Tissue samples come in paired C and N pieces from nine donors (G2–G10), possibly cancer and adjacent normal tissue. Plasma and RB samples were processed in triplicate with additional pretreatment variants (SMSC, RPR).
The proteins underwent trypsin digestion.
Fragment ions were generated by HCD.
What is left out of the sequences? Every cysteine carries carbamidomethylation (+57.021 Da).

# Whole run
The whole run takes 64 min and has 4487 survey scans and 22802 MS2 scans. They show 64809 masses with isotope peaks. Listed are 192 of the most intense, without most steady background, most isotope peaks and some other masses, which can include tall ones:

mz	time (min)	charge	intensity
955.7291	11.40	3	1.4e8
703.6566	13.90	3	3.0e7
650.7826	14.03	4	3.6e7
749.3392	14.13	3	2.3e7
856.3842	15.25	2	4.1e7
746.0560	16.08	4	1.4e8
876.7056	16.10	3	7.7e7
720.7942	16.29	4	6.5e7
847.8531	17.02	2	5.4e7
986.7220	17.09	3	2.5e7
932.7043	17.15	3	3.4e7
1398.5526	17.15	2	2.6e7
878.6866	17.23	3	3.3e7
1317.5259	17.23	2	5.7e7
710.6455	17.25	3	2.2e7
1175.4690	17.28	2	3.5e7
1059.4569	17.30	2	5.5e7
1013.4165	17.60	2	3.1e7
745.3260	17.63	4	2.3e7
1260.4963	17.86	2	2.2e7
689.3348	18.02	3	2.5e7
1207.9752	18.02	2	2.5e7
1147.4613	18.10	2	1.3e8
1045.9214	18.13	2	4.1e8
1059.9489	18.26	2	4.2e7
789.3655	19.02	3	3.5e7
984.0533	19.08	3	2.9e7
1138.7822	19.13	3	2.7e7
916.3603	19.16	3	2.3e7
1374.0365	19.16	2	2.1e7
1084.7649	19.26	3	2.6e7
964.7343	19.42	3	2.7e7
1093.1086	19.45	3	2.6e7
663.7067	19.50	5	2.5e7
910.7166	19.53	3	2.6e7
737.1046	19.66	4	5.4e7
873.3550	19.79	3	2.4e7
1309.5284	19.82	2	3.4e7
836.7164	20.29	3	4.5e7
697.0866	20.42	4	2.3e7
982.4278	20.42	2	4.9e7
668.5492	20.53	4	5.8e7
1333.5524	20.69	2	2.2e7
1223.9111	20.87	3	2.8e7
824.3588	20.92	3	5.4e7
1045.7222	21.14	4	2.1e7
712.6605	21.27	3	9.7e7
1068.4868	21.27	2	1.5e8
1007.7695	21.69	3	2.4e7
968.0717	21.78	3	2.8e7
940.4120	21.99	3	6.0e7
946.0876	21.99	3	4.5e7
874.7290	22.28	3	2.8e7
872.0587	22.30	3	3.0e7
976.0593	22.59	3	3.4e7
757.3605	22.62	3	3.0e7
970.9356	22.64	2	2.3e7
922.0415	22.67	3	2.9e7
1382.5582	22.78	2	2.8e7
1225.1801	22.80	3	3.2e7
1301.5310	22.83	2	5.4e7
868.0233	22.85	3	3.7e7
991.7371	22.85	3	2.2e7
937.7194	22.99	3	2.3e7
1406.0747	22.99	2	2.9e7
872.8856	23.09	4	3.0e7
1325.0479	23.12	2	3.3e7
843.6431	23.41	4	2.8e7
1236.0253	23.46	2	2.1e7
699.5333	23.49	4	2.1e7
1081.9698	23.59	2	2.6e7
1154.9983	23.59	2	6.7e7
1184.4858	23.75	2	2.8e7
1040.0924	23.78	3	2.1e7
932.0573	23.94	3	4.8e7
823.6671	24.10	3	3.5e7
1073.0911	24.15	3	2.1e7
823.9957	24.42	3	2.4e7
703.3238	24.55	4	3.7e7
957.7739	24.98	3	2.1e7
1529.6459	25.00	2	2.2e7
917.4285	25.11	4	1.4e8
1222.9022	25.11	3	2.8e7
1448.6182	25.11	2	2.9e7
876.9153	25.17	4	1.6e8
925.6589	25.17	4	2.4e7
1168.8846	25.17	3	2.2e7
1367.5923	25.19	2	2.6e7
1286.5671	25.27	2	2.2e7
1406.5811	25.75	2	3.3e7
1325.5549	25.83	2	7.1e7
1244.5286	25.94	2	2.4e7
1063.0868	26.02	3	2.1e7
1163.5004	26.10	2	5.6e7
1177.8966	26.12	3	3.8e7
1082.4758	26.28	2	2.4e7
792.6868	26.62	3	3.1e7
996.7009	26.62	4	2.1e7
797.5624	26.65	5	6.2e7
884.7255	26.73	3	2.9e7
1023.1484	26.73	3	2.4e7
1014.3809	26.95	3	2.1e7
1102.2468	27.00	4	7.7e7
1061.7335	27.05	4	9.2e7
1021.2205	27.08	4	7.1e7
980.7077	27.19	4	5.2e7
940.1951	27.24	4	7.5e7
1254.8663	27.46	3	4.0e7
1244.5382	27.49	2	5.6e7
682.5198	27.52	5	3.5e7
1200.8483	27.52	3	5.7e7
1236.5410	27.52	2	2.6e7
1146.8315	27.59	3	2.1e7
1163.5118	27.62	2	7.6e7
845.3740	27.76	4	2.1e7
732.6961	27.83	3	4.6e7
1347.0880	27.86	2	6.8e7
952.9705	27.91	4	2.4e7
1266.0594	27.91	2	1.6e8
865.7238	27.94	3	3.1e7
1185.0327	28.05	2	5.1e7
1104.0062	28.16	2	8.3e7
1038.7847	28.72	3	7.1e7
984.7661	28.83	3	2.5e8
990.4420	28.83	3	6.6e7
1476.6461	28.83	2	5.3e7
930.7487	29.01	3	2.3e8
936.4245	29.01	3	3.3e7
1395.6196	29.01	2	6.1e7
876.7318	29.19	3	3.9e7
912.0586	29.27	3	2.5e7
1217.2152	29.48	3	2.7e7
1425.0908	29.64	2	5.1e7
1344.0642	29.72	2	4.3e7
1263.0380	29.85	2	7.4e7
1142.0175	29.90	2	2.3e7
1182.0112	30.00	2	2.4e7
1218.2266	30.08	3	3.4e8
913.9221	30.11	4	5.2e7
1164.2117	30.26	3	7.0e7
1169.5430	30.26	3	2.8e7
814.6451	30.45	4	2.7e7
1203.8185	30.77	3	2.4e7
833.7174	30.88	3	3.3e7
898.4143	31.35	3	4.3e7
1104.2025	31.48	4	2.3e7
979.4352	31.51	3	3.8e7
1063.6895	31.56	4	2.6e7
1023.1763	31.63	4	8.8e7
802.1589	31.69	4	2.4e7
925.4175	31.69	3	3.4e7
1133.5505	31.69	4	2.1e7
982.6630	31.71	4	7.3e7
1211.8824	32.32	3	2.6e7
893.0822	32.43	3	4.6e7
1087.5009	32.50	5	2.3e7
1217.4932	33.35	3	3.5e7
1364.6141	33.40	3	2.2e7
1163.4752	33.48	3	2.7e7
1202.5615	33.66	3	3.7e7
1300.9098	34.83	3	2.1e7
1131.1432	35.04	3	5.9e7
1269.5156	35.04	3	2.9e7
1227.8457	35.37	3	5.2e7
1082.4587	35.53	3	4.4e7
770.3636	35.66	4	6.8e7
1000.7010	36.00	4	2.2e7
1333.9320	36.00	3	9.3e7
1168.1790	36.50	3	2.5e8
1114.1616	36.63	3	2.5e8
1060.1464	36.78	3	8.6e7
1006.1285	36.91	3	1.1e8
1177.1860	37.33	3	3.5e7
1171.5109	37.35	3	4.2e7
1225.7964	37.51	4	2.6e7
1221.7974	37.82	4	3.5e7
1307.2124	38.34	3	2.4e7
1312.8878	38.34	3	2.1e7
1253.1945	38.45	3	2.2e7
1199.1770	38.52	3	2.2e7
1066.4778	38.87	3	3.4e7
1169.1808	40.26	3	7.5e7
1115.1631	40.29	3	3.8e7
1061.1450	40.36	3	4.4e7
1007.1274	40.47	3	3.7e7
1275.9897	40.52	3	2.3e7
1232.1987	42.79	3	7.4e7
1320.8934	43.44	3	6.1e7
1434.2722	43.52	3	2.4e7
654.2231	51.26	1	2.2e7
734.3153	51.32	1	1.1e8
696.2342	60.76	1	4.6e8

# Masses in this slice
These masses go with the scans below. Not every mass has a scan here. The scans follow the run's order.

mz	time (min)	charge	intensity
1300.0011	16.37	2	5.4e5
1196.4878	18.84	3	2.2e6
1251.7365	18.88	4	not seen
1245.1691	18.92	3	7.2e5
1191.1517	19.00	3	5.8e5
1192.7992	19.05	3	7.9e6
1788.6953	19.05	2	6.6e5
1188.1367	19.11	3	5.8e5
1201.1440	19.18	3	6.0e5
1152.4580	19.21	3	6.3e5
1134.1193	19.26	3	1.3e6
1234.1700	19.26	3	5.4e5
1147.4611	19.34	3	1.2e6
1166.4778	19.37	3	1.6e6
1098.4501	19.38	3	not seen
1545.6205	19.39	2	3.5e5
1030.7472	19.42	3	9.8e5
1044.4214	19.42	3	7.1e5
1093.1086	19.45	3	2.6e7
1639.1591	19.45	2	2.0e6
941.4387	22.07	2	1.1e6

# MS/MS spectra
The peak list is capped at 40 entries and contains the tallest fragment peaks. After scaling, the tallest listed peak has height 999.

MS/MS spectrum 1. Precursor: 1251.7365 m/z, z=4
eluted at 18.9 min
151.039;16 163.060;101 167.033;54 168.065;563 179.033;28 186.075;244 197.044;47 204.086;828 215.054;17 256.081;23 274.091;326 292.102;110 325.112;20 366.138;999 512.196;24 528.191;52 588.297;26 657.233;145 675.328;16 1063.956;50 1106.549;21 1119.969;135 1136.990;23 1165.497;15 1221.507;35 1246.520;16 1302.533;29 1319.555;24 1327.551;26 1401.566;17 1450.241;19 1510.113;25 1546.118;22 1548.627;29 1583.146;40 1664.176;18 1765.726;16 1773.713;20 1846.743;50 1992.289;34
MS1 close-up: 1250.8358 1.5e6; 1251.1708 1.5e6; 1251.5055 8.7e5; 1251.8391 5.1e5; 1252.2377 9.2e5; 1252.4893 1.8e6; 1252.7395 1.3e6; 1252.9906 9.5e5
Rank 1: unassigned

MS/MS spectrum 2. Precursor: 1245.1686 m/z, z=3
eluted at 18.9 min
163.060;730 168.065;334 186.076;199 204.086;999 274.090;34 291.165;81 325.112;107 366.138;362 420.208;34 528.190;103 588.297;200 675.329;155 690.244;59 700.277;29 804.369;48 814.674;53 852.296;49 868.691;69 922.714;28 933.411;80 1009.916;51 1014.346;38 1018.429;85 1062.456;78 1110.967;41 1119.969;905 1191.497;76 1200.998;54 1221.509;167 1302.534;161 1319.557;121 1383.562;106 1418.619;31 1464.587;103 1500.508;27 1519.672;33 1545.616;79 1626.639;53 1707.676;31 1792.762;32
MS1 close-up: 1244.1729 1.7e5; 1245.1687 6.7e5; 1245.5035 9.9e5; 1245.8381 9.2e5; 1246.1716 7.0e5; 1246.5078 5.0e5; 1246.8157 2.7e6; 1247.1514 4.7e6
Rank 1: ENGTDTVQEEEESPAEGSK plus an N-glycan near 1696 Da; its composition is open, taking the precursor as the M+2 isotope peak
Match confidence: fairly high
Other possibilities: none
Labelled peaks: 291.165 (y3), 420.208 (y4), 588.297 (y6), 675.329 (y7), 804.369 (y8), 933.411 (y9), 1062.456 (y10), 1191.497 (y11), 1319.557 (y12), 1418.619 (y13), 1519.672 (y14), 1792.762 (y17), 1545.616 (b14), 1302.534 (y12-NH3), 700.277 (b7-NH3), 168.065 (HexNAc-2H2O), 186.076 (HexNAc-H2O), 204.086 (HexNAc), 366.138 (HexHexNAc), 528.190 (Hex2HexNAc), 814.674 (Y2^3+), 868.691 (Y3^3+), 922.714 (Y4^3+), 1018.429 (Y0^2+), 1119.969 (Y1^2+), 1221.509 (Y2^2+), 1383.562 (Y4^2+), 1464.587 (Y5^2+)

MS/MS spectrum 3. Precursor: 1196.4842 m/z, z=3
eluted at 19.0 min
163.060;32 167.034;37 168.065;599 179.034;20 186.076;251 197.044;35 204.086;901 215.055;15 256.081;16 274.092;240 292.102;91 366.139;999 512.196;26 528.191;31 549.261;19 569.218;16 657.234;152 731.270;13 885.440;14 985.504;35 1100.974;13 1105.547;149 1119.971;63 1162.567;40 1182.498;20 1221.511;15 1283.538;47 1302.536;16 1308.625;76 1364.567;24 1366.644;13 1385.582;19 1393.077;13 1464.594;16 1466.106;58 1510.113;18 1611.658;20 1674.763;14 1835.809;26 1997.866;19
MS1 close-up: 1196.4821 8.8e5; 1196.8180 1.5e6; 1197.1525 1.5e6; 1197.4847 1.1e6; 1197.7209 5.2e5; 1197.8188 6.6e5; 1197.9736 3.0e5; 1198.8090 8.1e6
Rank 1: no reliable match

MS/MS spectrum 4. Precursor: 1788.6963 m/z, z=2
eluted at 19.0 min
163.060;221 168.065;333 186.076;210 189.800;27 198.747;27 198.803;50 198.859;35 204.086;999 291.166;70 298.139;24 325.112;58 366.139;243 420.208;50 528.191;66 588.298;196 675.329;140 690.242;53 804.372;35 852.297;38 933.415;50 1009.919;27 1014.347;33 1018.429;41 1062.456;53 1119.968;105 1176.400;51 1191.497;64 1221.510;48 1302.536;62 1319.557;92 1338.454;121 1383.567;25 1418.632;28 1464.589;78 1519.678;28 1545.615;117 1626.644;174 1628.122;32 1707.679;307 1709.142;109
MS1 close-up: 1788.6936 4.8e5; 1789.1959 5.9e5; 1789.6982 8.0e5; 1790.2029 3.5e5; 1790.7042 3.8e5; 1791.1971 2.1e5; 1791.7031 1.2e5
Rank 1: EN[Glycan:HexNAc2Hex7]GTDTVQEEEESPAEGSK
Match confidence: fairly high
Other possibilities: none
Labelled peaks: 291.166 (y3), 420.208 (y4), 588.298 (y6), 675.329 (y7), 804.372 (y8), 933.415 (y9), 1062.456 (y10), 1191.497 (y11), 1319.557 (y12), 1418.632 (y13), 1519.678 (y14), 1545.615 (b14), 1302.536 (y12-NH3), 168.065 (HexNAc-2H2O), 186.076 (HexNAc-H2O), 204.086 (HexNAc), 366.139 (HexHexNAc), 528.191 (Hex2HexNAc), 1018.429 (Y0^2+), 1119.968 (Y1^2+), 1221.510 (Y2^2+), 1383.567 (Y4^2+), 1464.589 (Y5^2+), 298.139 (int(PAE))

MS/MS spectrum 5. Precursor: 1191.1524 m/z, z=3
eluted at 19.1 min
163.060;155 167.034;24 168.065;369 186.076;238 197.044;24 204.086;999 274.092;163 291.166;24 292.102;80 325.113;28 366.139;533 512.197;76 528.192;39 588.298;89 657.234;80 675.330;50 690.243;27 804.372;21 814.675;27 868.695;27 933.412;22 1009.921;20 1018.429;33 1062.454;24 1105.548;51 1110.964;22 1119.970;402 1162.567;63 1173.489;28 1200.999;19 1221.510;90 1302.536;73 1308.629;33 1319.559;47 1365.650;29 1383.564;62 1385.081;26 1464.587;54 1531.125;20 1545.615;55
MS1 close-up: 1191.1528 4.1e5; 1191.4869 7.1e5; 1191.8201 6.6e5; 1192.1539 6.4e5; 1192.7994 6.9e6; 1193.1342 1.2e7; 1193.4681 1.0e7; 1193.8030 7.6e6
Rank 1: ENGTDTVQEEEESPAEGSK with an N-glycan of about 1534 Da, composition not settled, taking the precursor as the M+2 isotope peak
Match confidence: fairly high
Other possibilities: none
Labelled peaks: 291.166 (y3), 588.298 (y6), 675.330 (y7), 804.372 (y8), 933.412 (y9), 1062.454 (y10), 1319.559 (y12), 1545.615 (b14), 1173.489 (y11-H2O), 1302.536 (y12-NH3), 168.065 (HexNAc-2H2O), 186.076 (HexNAc-H2O), 204.086 (HexNAc), 366.139 (HexHexNAc), 512.197 (HexHexNAcFuc), 528.192 (Hex2HexNAc), 814.675 (Y2^3+), 868.695 (Y3^3+), 1018.429 (Y0^2+), 1119.970 (Y1^2+), 1221.510 (Y2^2+), 1383.564 (Y4^2+), 1464.587 (Y5^2+)

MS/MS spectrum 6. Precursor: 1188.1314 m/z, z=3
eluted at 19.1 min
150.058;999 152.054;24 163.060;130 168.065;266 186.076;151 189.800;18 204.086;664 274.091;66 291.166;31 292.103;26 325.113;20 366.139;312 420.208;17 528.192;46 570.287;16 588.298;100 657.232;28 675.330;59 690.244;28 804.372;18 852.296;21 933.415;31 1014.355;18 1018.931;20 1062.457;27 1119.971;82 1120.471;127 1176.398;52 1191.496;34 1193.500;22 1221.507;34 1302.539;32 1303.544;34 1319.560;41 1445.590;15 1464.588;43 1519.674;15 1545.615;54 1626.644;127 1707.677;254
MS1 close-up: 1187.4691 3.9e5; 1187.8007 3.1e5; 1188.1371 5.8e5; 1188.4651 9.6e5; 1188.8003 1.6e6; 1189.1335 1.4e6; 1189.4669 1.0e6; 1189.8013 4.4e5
Rank 1: ENGTDTVQEEEESPAEGSK carrying about 1525 Da of N-glycan of unsettled composition, taking the precursor as the M+2 isotope peak
Match confidence: fairly high
Other possibilities: none
Labelled peaks: 291.166 (y3), 420.208 (y4), 588.298 (y6), 675.330 (y7), 804.372 (y8), 933.415 (y9), 1062.457 (y10), 1191.496 (y11), 1319.560 (y12), 1519.674 (y14), 1545.615 (b14), 570.287 (y6-H2O), 1302.539 (y12-NH3), 168.065 (HexNAc-2H2O), 186.076 (HexNAc-H2O), 204.086 (HexNAc), 366.139 (HexHexNAc), 528.192 (Hex2HexNAc), 1119.971 (Y1^2+), 1221.507 (Y2^2+), 1464.588 (Y5^2+), 1120.471 (Y1^2+ 13C), 1303.544 (y12-NH3 13C)

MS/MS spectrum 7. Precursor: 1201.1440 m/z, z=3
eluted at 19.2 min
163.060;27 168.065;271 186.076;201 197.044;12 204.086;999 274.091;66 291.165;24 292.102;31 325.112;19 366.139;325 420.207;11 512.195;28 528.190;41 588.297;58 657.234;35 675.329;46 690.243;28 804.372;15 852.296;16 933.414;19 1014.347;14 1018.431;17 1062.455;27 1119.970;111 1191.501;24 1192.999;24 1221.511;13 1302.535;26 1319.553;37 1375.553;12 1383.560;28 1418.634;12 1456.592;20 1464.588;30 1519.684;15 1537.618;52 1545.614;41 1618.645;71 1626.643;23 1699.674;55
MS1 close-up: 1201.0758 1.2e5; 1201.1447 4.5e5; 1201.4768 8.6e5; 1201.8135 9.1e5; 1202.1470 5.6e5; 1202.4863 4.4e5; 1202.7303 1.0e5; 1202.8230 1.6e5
Rank 1: ENGTDTVQEEEESPAEGSK plus an N-glycan near 1566 Da; its composition is open
Match confidence: fairly high
Other possibilities: none
Labelled peaks: 291.165 (y3), 420.207 (y4), 588.297 (y6), 675.329 (y7), 804.372 (y8), 933.414 (y9), 1062.455 (y10), 1191.501 (y11), 1319.553 (y12), 1418.634 (y13), 1519.684 (y14), 1545.614 (b14), 1302.535 (y12-NH3), 168.065 (HexNAc-2H2O), 186.076 (HexNAc-H2O), 204.086 (HexNAc), 366.139 (HexHexNAc), 512.195 (HexHexNAcFuc), 528.190 (Hex2HexNAc), 1018.431 (Y0^2+), 1119.970 (Y1^2+), 1192.999 (Y1+Fuc^2+), 1221.511 (Y2^2+), 1383.560 (Y4^2+), 1464.588 (Y5^2+)

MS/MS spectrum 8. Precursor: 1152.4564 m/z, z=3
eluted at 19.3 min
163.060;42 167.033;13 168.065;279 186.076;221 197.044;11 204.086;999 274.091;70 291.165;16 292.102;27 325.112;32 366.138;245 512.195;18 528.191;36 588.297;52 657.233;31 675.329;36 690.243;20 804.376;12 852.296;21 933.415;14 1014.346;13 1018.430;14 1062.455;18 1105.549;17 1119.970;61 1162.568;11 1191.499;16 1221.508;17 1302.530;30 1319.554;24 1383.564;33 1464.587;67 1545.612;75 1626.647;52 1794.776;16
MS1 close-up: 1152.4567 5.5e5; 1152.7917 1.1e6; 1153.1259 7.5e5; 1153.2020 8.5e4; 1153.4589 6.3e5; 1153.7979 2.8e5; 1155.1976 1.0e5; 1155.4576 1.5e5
Rank 1: ENGTDTVQEEEESPAEGSK carrying about 1419 Da of N-glycan of unsettled composition
Match confidence: fairly high
Other possibilities: none
Labelled peaks: 291.165 (y3), 588.297 (y6), 675.329 (y7), 804.376 (y8), 933.415 (y9), 1062.455 (y10), 1191.499 (y11), 1319.554 (y12), 1545.612 (b14), 1302.530 (y12-NH3), 168.065 (HexNAc-2H2O), 186.076 (HexNAc-H2O), 204.086 (HexNAc), 366.138 (HexHexNAc), 528.191 (Hex2HexNAc), 1018.430 (Y0^2+), 1119.970 (Y1^2+), 1221.508 (Y2^2+), 1383.564 (Y4^2+), 1464.587 (Y5^2+)

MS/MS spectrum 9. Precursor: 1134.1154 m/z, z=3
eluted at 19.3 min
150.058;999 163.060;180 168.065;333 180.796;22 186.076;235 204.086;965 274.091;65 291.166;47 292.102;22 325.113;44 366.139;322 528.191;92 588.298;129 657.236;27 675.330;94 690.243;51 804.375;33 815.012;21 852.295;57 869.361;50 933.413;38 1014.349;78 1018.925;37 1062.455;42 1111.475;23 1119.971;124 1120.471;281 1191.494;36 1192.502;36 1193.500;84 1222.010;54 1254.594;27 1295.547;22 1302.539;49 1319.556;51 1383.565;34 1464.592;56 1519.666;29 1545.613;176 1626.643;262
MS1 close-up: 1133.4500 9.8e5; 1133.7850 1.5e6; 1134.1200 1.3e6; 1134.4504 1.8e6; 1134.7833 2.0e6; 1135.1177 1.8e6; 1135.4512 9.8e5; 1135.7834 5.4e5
Rank 1: ENGTDTVQEEEESPAEGSK, glycosylated (about 1362 Da of glycan, composition uncertain), taking the precursor as the M+2 isotope peak
Match confidence: fairly high
Other possibilities: none
Labelled peaks: 291.166 (y3), 588.298 (y6), 675.330 (y7), 804.375 (y8), 933.413 (y9), 1062.455 (y10), 1191.494 (y11), 1319.556 (y12), 1519.666 (y14), 1545.613 (b14), 1302.539 (y12-NH3), 168.065 (HexNAc-2H2O), 186.076 (HexNAc-H2O), 204.086 (HexNAc), 366.139 (HexHexNAc), 528.191 (Hex2HexNAc), 1119.971 (Y1^2+), 1383.565 (Y4^2+), 1464.592 (Y5^2+), 1120.471 (Y1^2+ 13C), 1192.502 (y11 13C)

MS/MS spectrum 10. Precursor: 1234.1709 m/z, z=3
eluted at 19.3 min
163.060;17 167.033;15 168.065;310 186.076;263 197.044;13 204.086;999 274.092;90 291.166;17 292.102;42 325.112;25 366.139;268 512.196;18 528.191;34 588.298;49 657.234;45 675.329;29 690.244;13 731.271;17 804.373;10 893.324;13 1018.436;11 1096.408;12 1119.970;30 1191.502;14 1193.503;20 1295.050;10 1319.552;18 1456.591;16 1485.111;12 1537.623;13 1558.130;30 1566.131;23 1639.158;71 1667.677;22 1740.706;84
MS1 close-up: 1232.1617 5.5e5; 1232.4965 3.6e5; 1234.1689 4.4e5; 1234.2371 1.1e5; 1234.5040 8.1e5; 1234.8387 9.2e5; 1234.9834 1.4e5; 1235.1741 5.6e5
Rank 1: ENGTDTVQEEEESPAEGSK plus an N-glycan near 1664 Da; its composition is open, taking the precursor as the M+1 isotope peak
Match confidence: fairly high
Other possibilities: none
Labelled peaks: 291.166 (y3), 588.298 (y6), 675.329 (y7), 804.373 (y8), 1191.502 (y11), 1319.552 (y12), 168.065 (HexNAc-2H2O), 186.076 (HexNAc-H2O), 204.086 (HexNAc), 366.139 (HexHexNAc), 528.191 (Hex2HexNAc), 1018.436 (Y0^2+), 1119.970 (Y1^2+)

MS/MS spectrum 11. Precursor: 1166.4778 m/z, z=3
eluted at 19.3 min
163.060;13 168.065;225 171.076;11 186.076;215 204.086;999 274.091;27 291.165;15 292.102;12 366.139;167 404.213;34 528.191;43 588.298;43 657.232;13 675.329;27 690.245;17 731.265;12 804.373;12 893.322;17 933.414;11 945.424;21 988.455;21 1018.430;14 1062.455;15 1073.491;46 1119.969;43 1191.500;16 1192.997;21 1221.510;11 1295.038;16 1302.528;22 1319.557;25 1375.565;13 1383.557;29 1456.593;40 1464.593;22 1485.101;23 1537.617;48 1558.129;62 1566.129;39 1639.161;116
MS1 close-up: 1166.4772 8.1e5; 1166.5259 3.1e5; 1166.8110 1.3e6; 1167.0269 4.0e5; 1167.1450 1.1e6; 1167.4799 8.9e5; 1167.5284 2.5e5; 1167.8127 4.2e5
Rank 1: ENGTDTVQEEEESPAEGSK carrying about 1461 Da of N-glycan of unsettled composition, taking the precursor as the M+1 isotope peak
Match confidence: fairly high
Other possibilities: none
Labelled peaks: 291.165 (y3), 588.298 (y6), 675.329 (y7), 804.373 (y8), 933.414 (y9), 1062.455 (y10), 1191.500 (y11), 1319.557 (y12), 1302.528 (y12-NH3), 168.065 (HexNAc-2H2O), 186.076 (HexNAc-H2O), 204.086 (HexNAc), 366.139 (HexHexNAc), 528.191 (Hex2HexNAc), 1018.430 (Y0^2+), 1119.969 (Y1^2+), 1221.510 (Y2^2+), 1383.557 (Y4^2+), 1464.593 (Y5^2+)

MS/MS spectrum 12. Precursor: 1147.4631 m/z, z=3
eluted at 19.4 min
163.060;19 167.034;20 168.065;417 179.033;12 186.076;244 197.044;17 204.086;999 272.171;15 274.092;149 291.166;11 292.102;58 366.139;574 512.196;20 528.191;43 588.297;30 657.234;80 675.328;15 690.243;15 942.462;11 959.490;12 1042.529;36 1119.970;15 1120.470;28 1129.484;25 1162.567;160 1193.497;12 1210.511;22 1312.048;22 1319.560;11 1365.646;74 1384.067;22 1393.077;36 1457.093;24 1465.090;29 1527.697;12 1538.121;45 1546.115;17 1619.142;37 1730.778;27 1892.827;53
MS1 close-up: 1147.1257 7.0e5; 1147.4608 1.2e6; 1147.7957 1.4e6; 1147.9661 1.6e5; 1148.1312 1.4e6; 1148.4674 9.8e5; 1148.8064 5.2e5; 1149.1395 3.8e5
Rank 1: no peptide assigned

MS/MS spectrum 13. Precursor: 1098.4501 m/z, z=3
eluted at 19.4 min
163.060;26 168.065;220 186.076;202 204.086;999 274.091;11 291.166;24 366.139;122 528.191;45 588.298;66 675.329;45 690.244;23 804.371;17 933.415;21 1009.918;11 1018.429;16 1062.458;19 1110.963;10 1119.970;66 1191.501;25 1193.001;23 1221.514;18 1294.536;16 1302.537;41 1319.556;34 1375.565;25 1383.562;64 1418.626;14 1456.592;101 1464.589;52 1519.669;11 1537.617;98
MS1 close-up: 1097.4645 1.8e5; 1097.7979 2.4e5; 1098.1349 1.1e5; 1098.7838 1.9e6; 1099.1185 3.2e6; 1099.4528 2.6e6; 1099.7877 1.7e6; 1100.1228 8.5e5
Rank 1: ENGTDTVQEEEESPAEGSK carrying about 1257 Da of N-glycan of unsettled composition
Match confidence: fairly high
Other possibilities: none
Labelled peaks: 291.166 (y3), 588.298 (y6), 675.329 (y7), 804.371 (y8), 933.415 (y9), 1062.458 (y10), 1191.501 (y11), 1319.556 (y12), 1418.626 (y13), 1519.669 (y14), 1302.537 (y12-NH3), 168.065 (HexNAc-2H2O), 186.076 (HexNAc-H2O), 204.086 (HexNAc), 366.139 (HexHexNAc), 528.191 (Hex2HexNAc), 1018.429 (Y0^2+), 1119.970 (Y1^2+), 1221.514 (Y2^2+), 1383.562 (Y4^2+), 1464.589 (Y5^2+)

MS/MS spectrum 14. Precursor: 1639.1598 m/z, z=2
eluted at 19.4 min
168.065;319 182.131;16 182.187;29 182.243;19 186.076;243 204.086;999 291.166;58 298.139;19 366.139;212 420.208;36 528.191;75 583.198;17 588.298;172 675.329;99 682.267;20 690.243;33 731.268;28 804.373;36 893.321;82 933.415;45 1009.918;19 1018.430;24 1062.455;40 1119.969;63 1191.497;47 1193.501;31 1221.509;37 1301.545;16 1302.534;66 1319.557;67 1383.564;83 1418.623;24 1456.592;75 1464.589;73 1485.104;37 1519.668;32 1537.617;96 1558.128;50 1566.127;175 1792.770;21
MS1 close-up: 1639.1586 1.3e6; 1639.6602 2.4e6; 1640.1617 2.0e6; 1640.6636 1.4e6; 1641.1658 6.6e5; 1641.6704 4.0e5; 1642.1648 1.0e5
Rank 1: ENGTDTVQEEEESPAEGSK carrying about 1241 Da of N-glycan of unsettled composition
Match confidence: fairly high
Other possibilities: none
Labelled peaks: 291.166 (y3), 420.208 (y4), 588.298 (y6), 675.329 (y7), 804.373 (y8), 933.415 (y9), 1062.455 (y10), 1191.497 (y11), 1319.557 (y12), 1418.623 (y13), 1519.668 (y14), 1792.770 (y17), 1301.545 (y12-H2O), 1302.534 (y12-NH3), 168.065 (HexNAc-2H2O), 186.076 (HexNAc-H2O), 204.086 (HexNAc), 366.139 (HexHexNAc), 528.191 (Hex2HexNAc), 1018.430 (Y0^2+), 1119.969 (Y1^2+), 1221.509 (Y2^2+), 1383.564 (Y4^2+), 1464.589 (Y5^2+), 298.139 (int(PAE))

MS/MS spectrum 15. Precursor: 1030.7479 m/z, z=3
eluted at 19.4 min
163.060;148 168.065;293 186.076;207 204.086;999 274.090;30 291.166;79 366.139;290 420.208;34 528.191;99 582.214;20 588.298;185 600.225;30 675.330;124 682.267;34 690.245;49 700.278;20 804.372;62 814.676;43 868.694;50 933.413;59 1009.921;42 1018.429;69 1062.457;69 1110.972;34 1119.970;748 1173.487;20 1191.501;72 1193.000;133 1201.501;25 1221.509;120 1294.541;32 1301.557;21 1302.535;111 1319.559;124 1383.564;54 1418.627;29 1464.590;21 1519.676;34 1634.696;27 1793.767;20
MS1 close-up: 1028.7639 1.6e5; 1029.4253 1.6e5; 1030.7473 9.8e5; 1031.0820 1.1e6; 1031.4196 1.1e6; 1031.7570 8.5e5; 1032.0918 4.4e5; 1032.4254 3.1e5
Rank 1: ENGTDTVQEEEESPAEGSK with an N-glycan of about 1054 Da, composition not settled
Match confidence: fairly high
Other possibilities: none
Labelled peaks: 291.166 (y3), 420.208 (y4), 588.298 (y6), 675.330 (y7), 804.372 (y8), 933.413 (y9), 1062.457 (y10), 1191.501 (y11), 1319.559 (y12), 1418.627 (y13), 1519.676 (y14), 1634.696 (y15), 1173.487 (y11-H2O), 1301.557 (y12-H2O), 1302.535 (y12-NH3), 600.225 (b6-H2O), 700.278 (b7-NH3), 168.065 (HexNAc-2H2O), 186.076 (HexNAc-H2O), 204.086 (HexNAc), 366.139 (HexHexNAc), 528.191 (Hex2HexNAc), 814.676 (Y2^3+), 868.694 (Y3^3+), 1018.429 (Y0^2+), 1119.970 (Y1^2+), 1221.509 (Y2^2+), 1383.564 (Y4^2+), 1464.590 (Y5^2+)

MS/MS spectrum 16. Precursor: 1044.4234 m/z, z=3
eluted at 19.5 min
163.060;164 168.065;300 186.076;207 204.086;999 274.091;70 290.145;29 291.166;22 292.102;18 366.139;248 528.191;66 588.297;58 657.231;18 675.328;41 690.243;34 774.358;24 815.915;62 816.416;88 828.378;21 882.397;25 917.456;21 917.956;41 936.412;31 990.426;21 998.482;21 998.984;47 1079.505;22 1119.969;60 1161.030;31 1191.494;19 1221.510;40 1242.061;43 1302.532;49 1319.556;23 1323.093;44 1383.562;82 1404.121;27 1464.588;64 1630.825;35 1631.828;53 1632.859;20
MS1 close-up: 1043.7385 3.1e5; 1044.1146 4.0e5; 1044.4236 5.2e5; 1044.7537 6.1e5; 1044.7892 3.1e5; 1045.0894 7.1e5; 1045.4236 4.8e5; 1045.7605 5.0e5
Rank 1: ENGTDTVQEEEESPAEGSK carrying about 1095 Da of N-glycan of unsettled composition
Match confidence: fairly high
Other possibilities: none
Labelled peaks: 291.166 (y3), 588.297 (y6), 675.328 (y7), 1191.494 (y11), 1319.556 (y12), 1302.532 (y12-NH3), 168.065 (HexNAc-2H2O), 186.076 (HexNAc-H2O), 204.086 (HexNAc), 366.139 (HexHexNAc), 528.191 (Hex2HexNAc), 1119.969 (Y1^2+), 1221.510 (Y2^2+), 1383.562 (Y4^2+), 1464.588 (Y5^2+)

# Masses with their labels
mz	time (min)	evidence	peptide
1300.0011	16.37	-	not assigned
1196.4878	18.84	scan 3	not assigned
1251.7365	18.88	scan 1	not assigned
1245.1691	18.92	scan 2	ENGTDTVQEEEESPAEGSK, glycosylated (about 1696 Da of glycan, composition uncertain), taking the precursor as the M+2 isotope peak
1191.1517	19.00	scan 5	ENGTDTVQEEEESPAEGSK plus an N-glycan near 1534 Da; its composition is open, taking the precursor as the M+2 isotope peak
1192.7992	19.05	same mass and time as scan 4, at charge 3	EN[Glycan:HexNAc2Hex7]GTDTVQEEEESPAEGSK
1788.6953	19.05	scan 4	EN[Glycan:HexNAc2Hex7]GTDTVQEEEESPAEGSK
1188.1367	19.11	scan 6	ENGTDTVQEEEESPAEGSK plus an N-glycan near 1525 Da; its composition is open, taking the precursor as the M+2 isotope peak
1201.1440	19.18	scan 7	ENGTDTVQEEEESPAEGSK plus an N-glycan near 1566 Da; its composition is open
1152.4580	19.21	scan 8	ENGTDTVQEEEESPAEGSK with an N-glycan of about 1419 Da, composition not settled
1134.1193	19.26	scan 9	ENGTDTVQEEEESPAEGSK carrying about 1362 Da of N-glycan of unsettled composition, taking the precursor as the M+2 isotope peak
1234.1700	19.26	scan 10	ENGTDTVQEEEESPAEGSK with an N-glycan of about 1664 Da, composition not settled, taking the precursor as the M+1 isotope peak
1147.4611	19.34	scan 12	not assigned
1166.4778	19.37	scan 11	ENGTDTVQEEEESPAEGSK carrying about 1461 Da of N-glycan of unsettled composition, taking the precursor as the M+1 isotope peak
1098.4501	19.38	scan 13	ENGTDTVQEEEESPAEGSK, glycosylated (about 1257 Da of glycan, composition uncertain)
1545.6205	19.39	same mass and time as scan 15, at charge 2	ENGTDTVQEEEESPAEGSK carrying about 1054 Da of N-glycan of unsettled composition
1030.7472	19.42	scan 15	ENGTDTVQEEEESPAEGSK carrying about 1054 Da of N-glycan of unsettled composition
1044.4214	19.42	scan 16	ENGTDTVQEEEESPAEGSK with an N-glycan of about 1095 Da, composition not settled
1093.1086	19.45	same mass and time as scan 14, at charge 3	ENGTDTVQEEEESPAEGSK, glycosylated (about 1241 Da of glycan, composition uncertain)
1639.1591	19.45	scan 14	ENGTDTVQEEEESPAEGSK with an N-glycan of about 1241 Da, composition not settled
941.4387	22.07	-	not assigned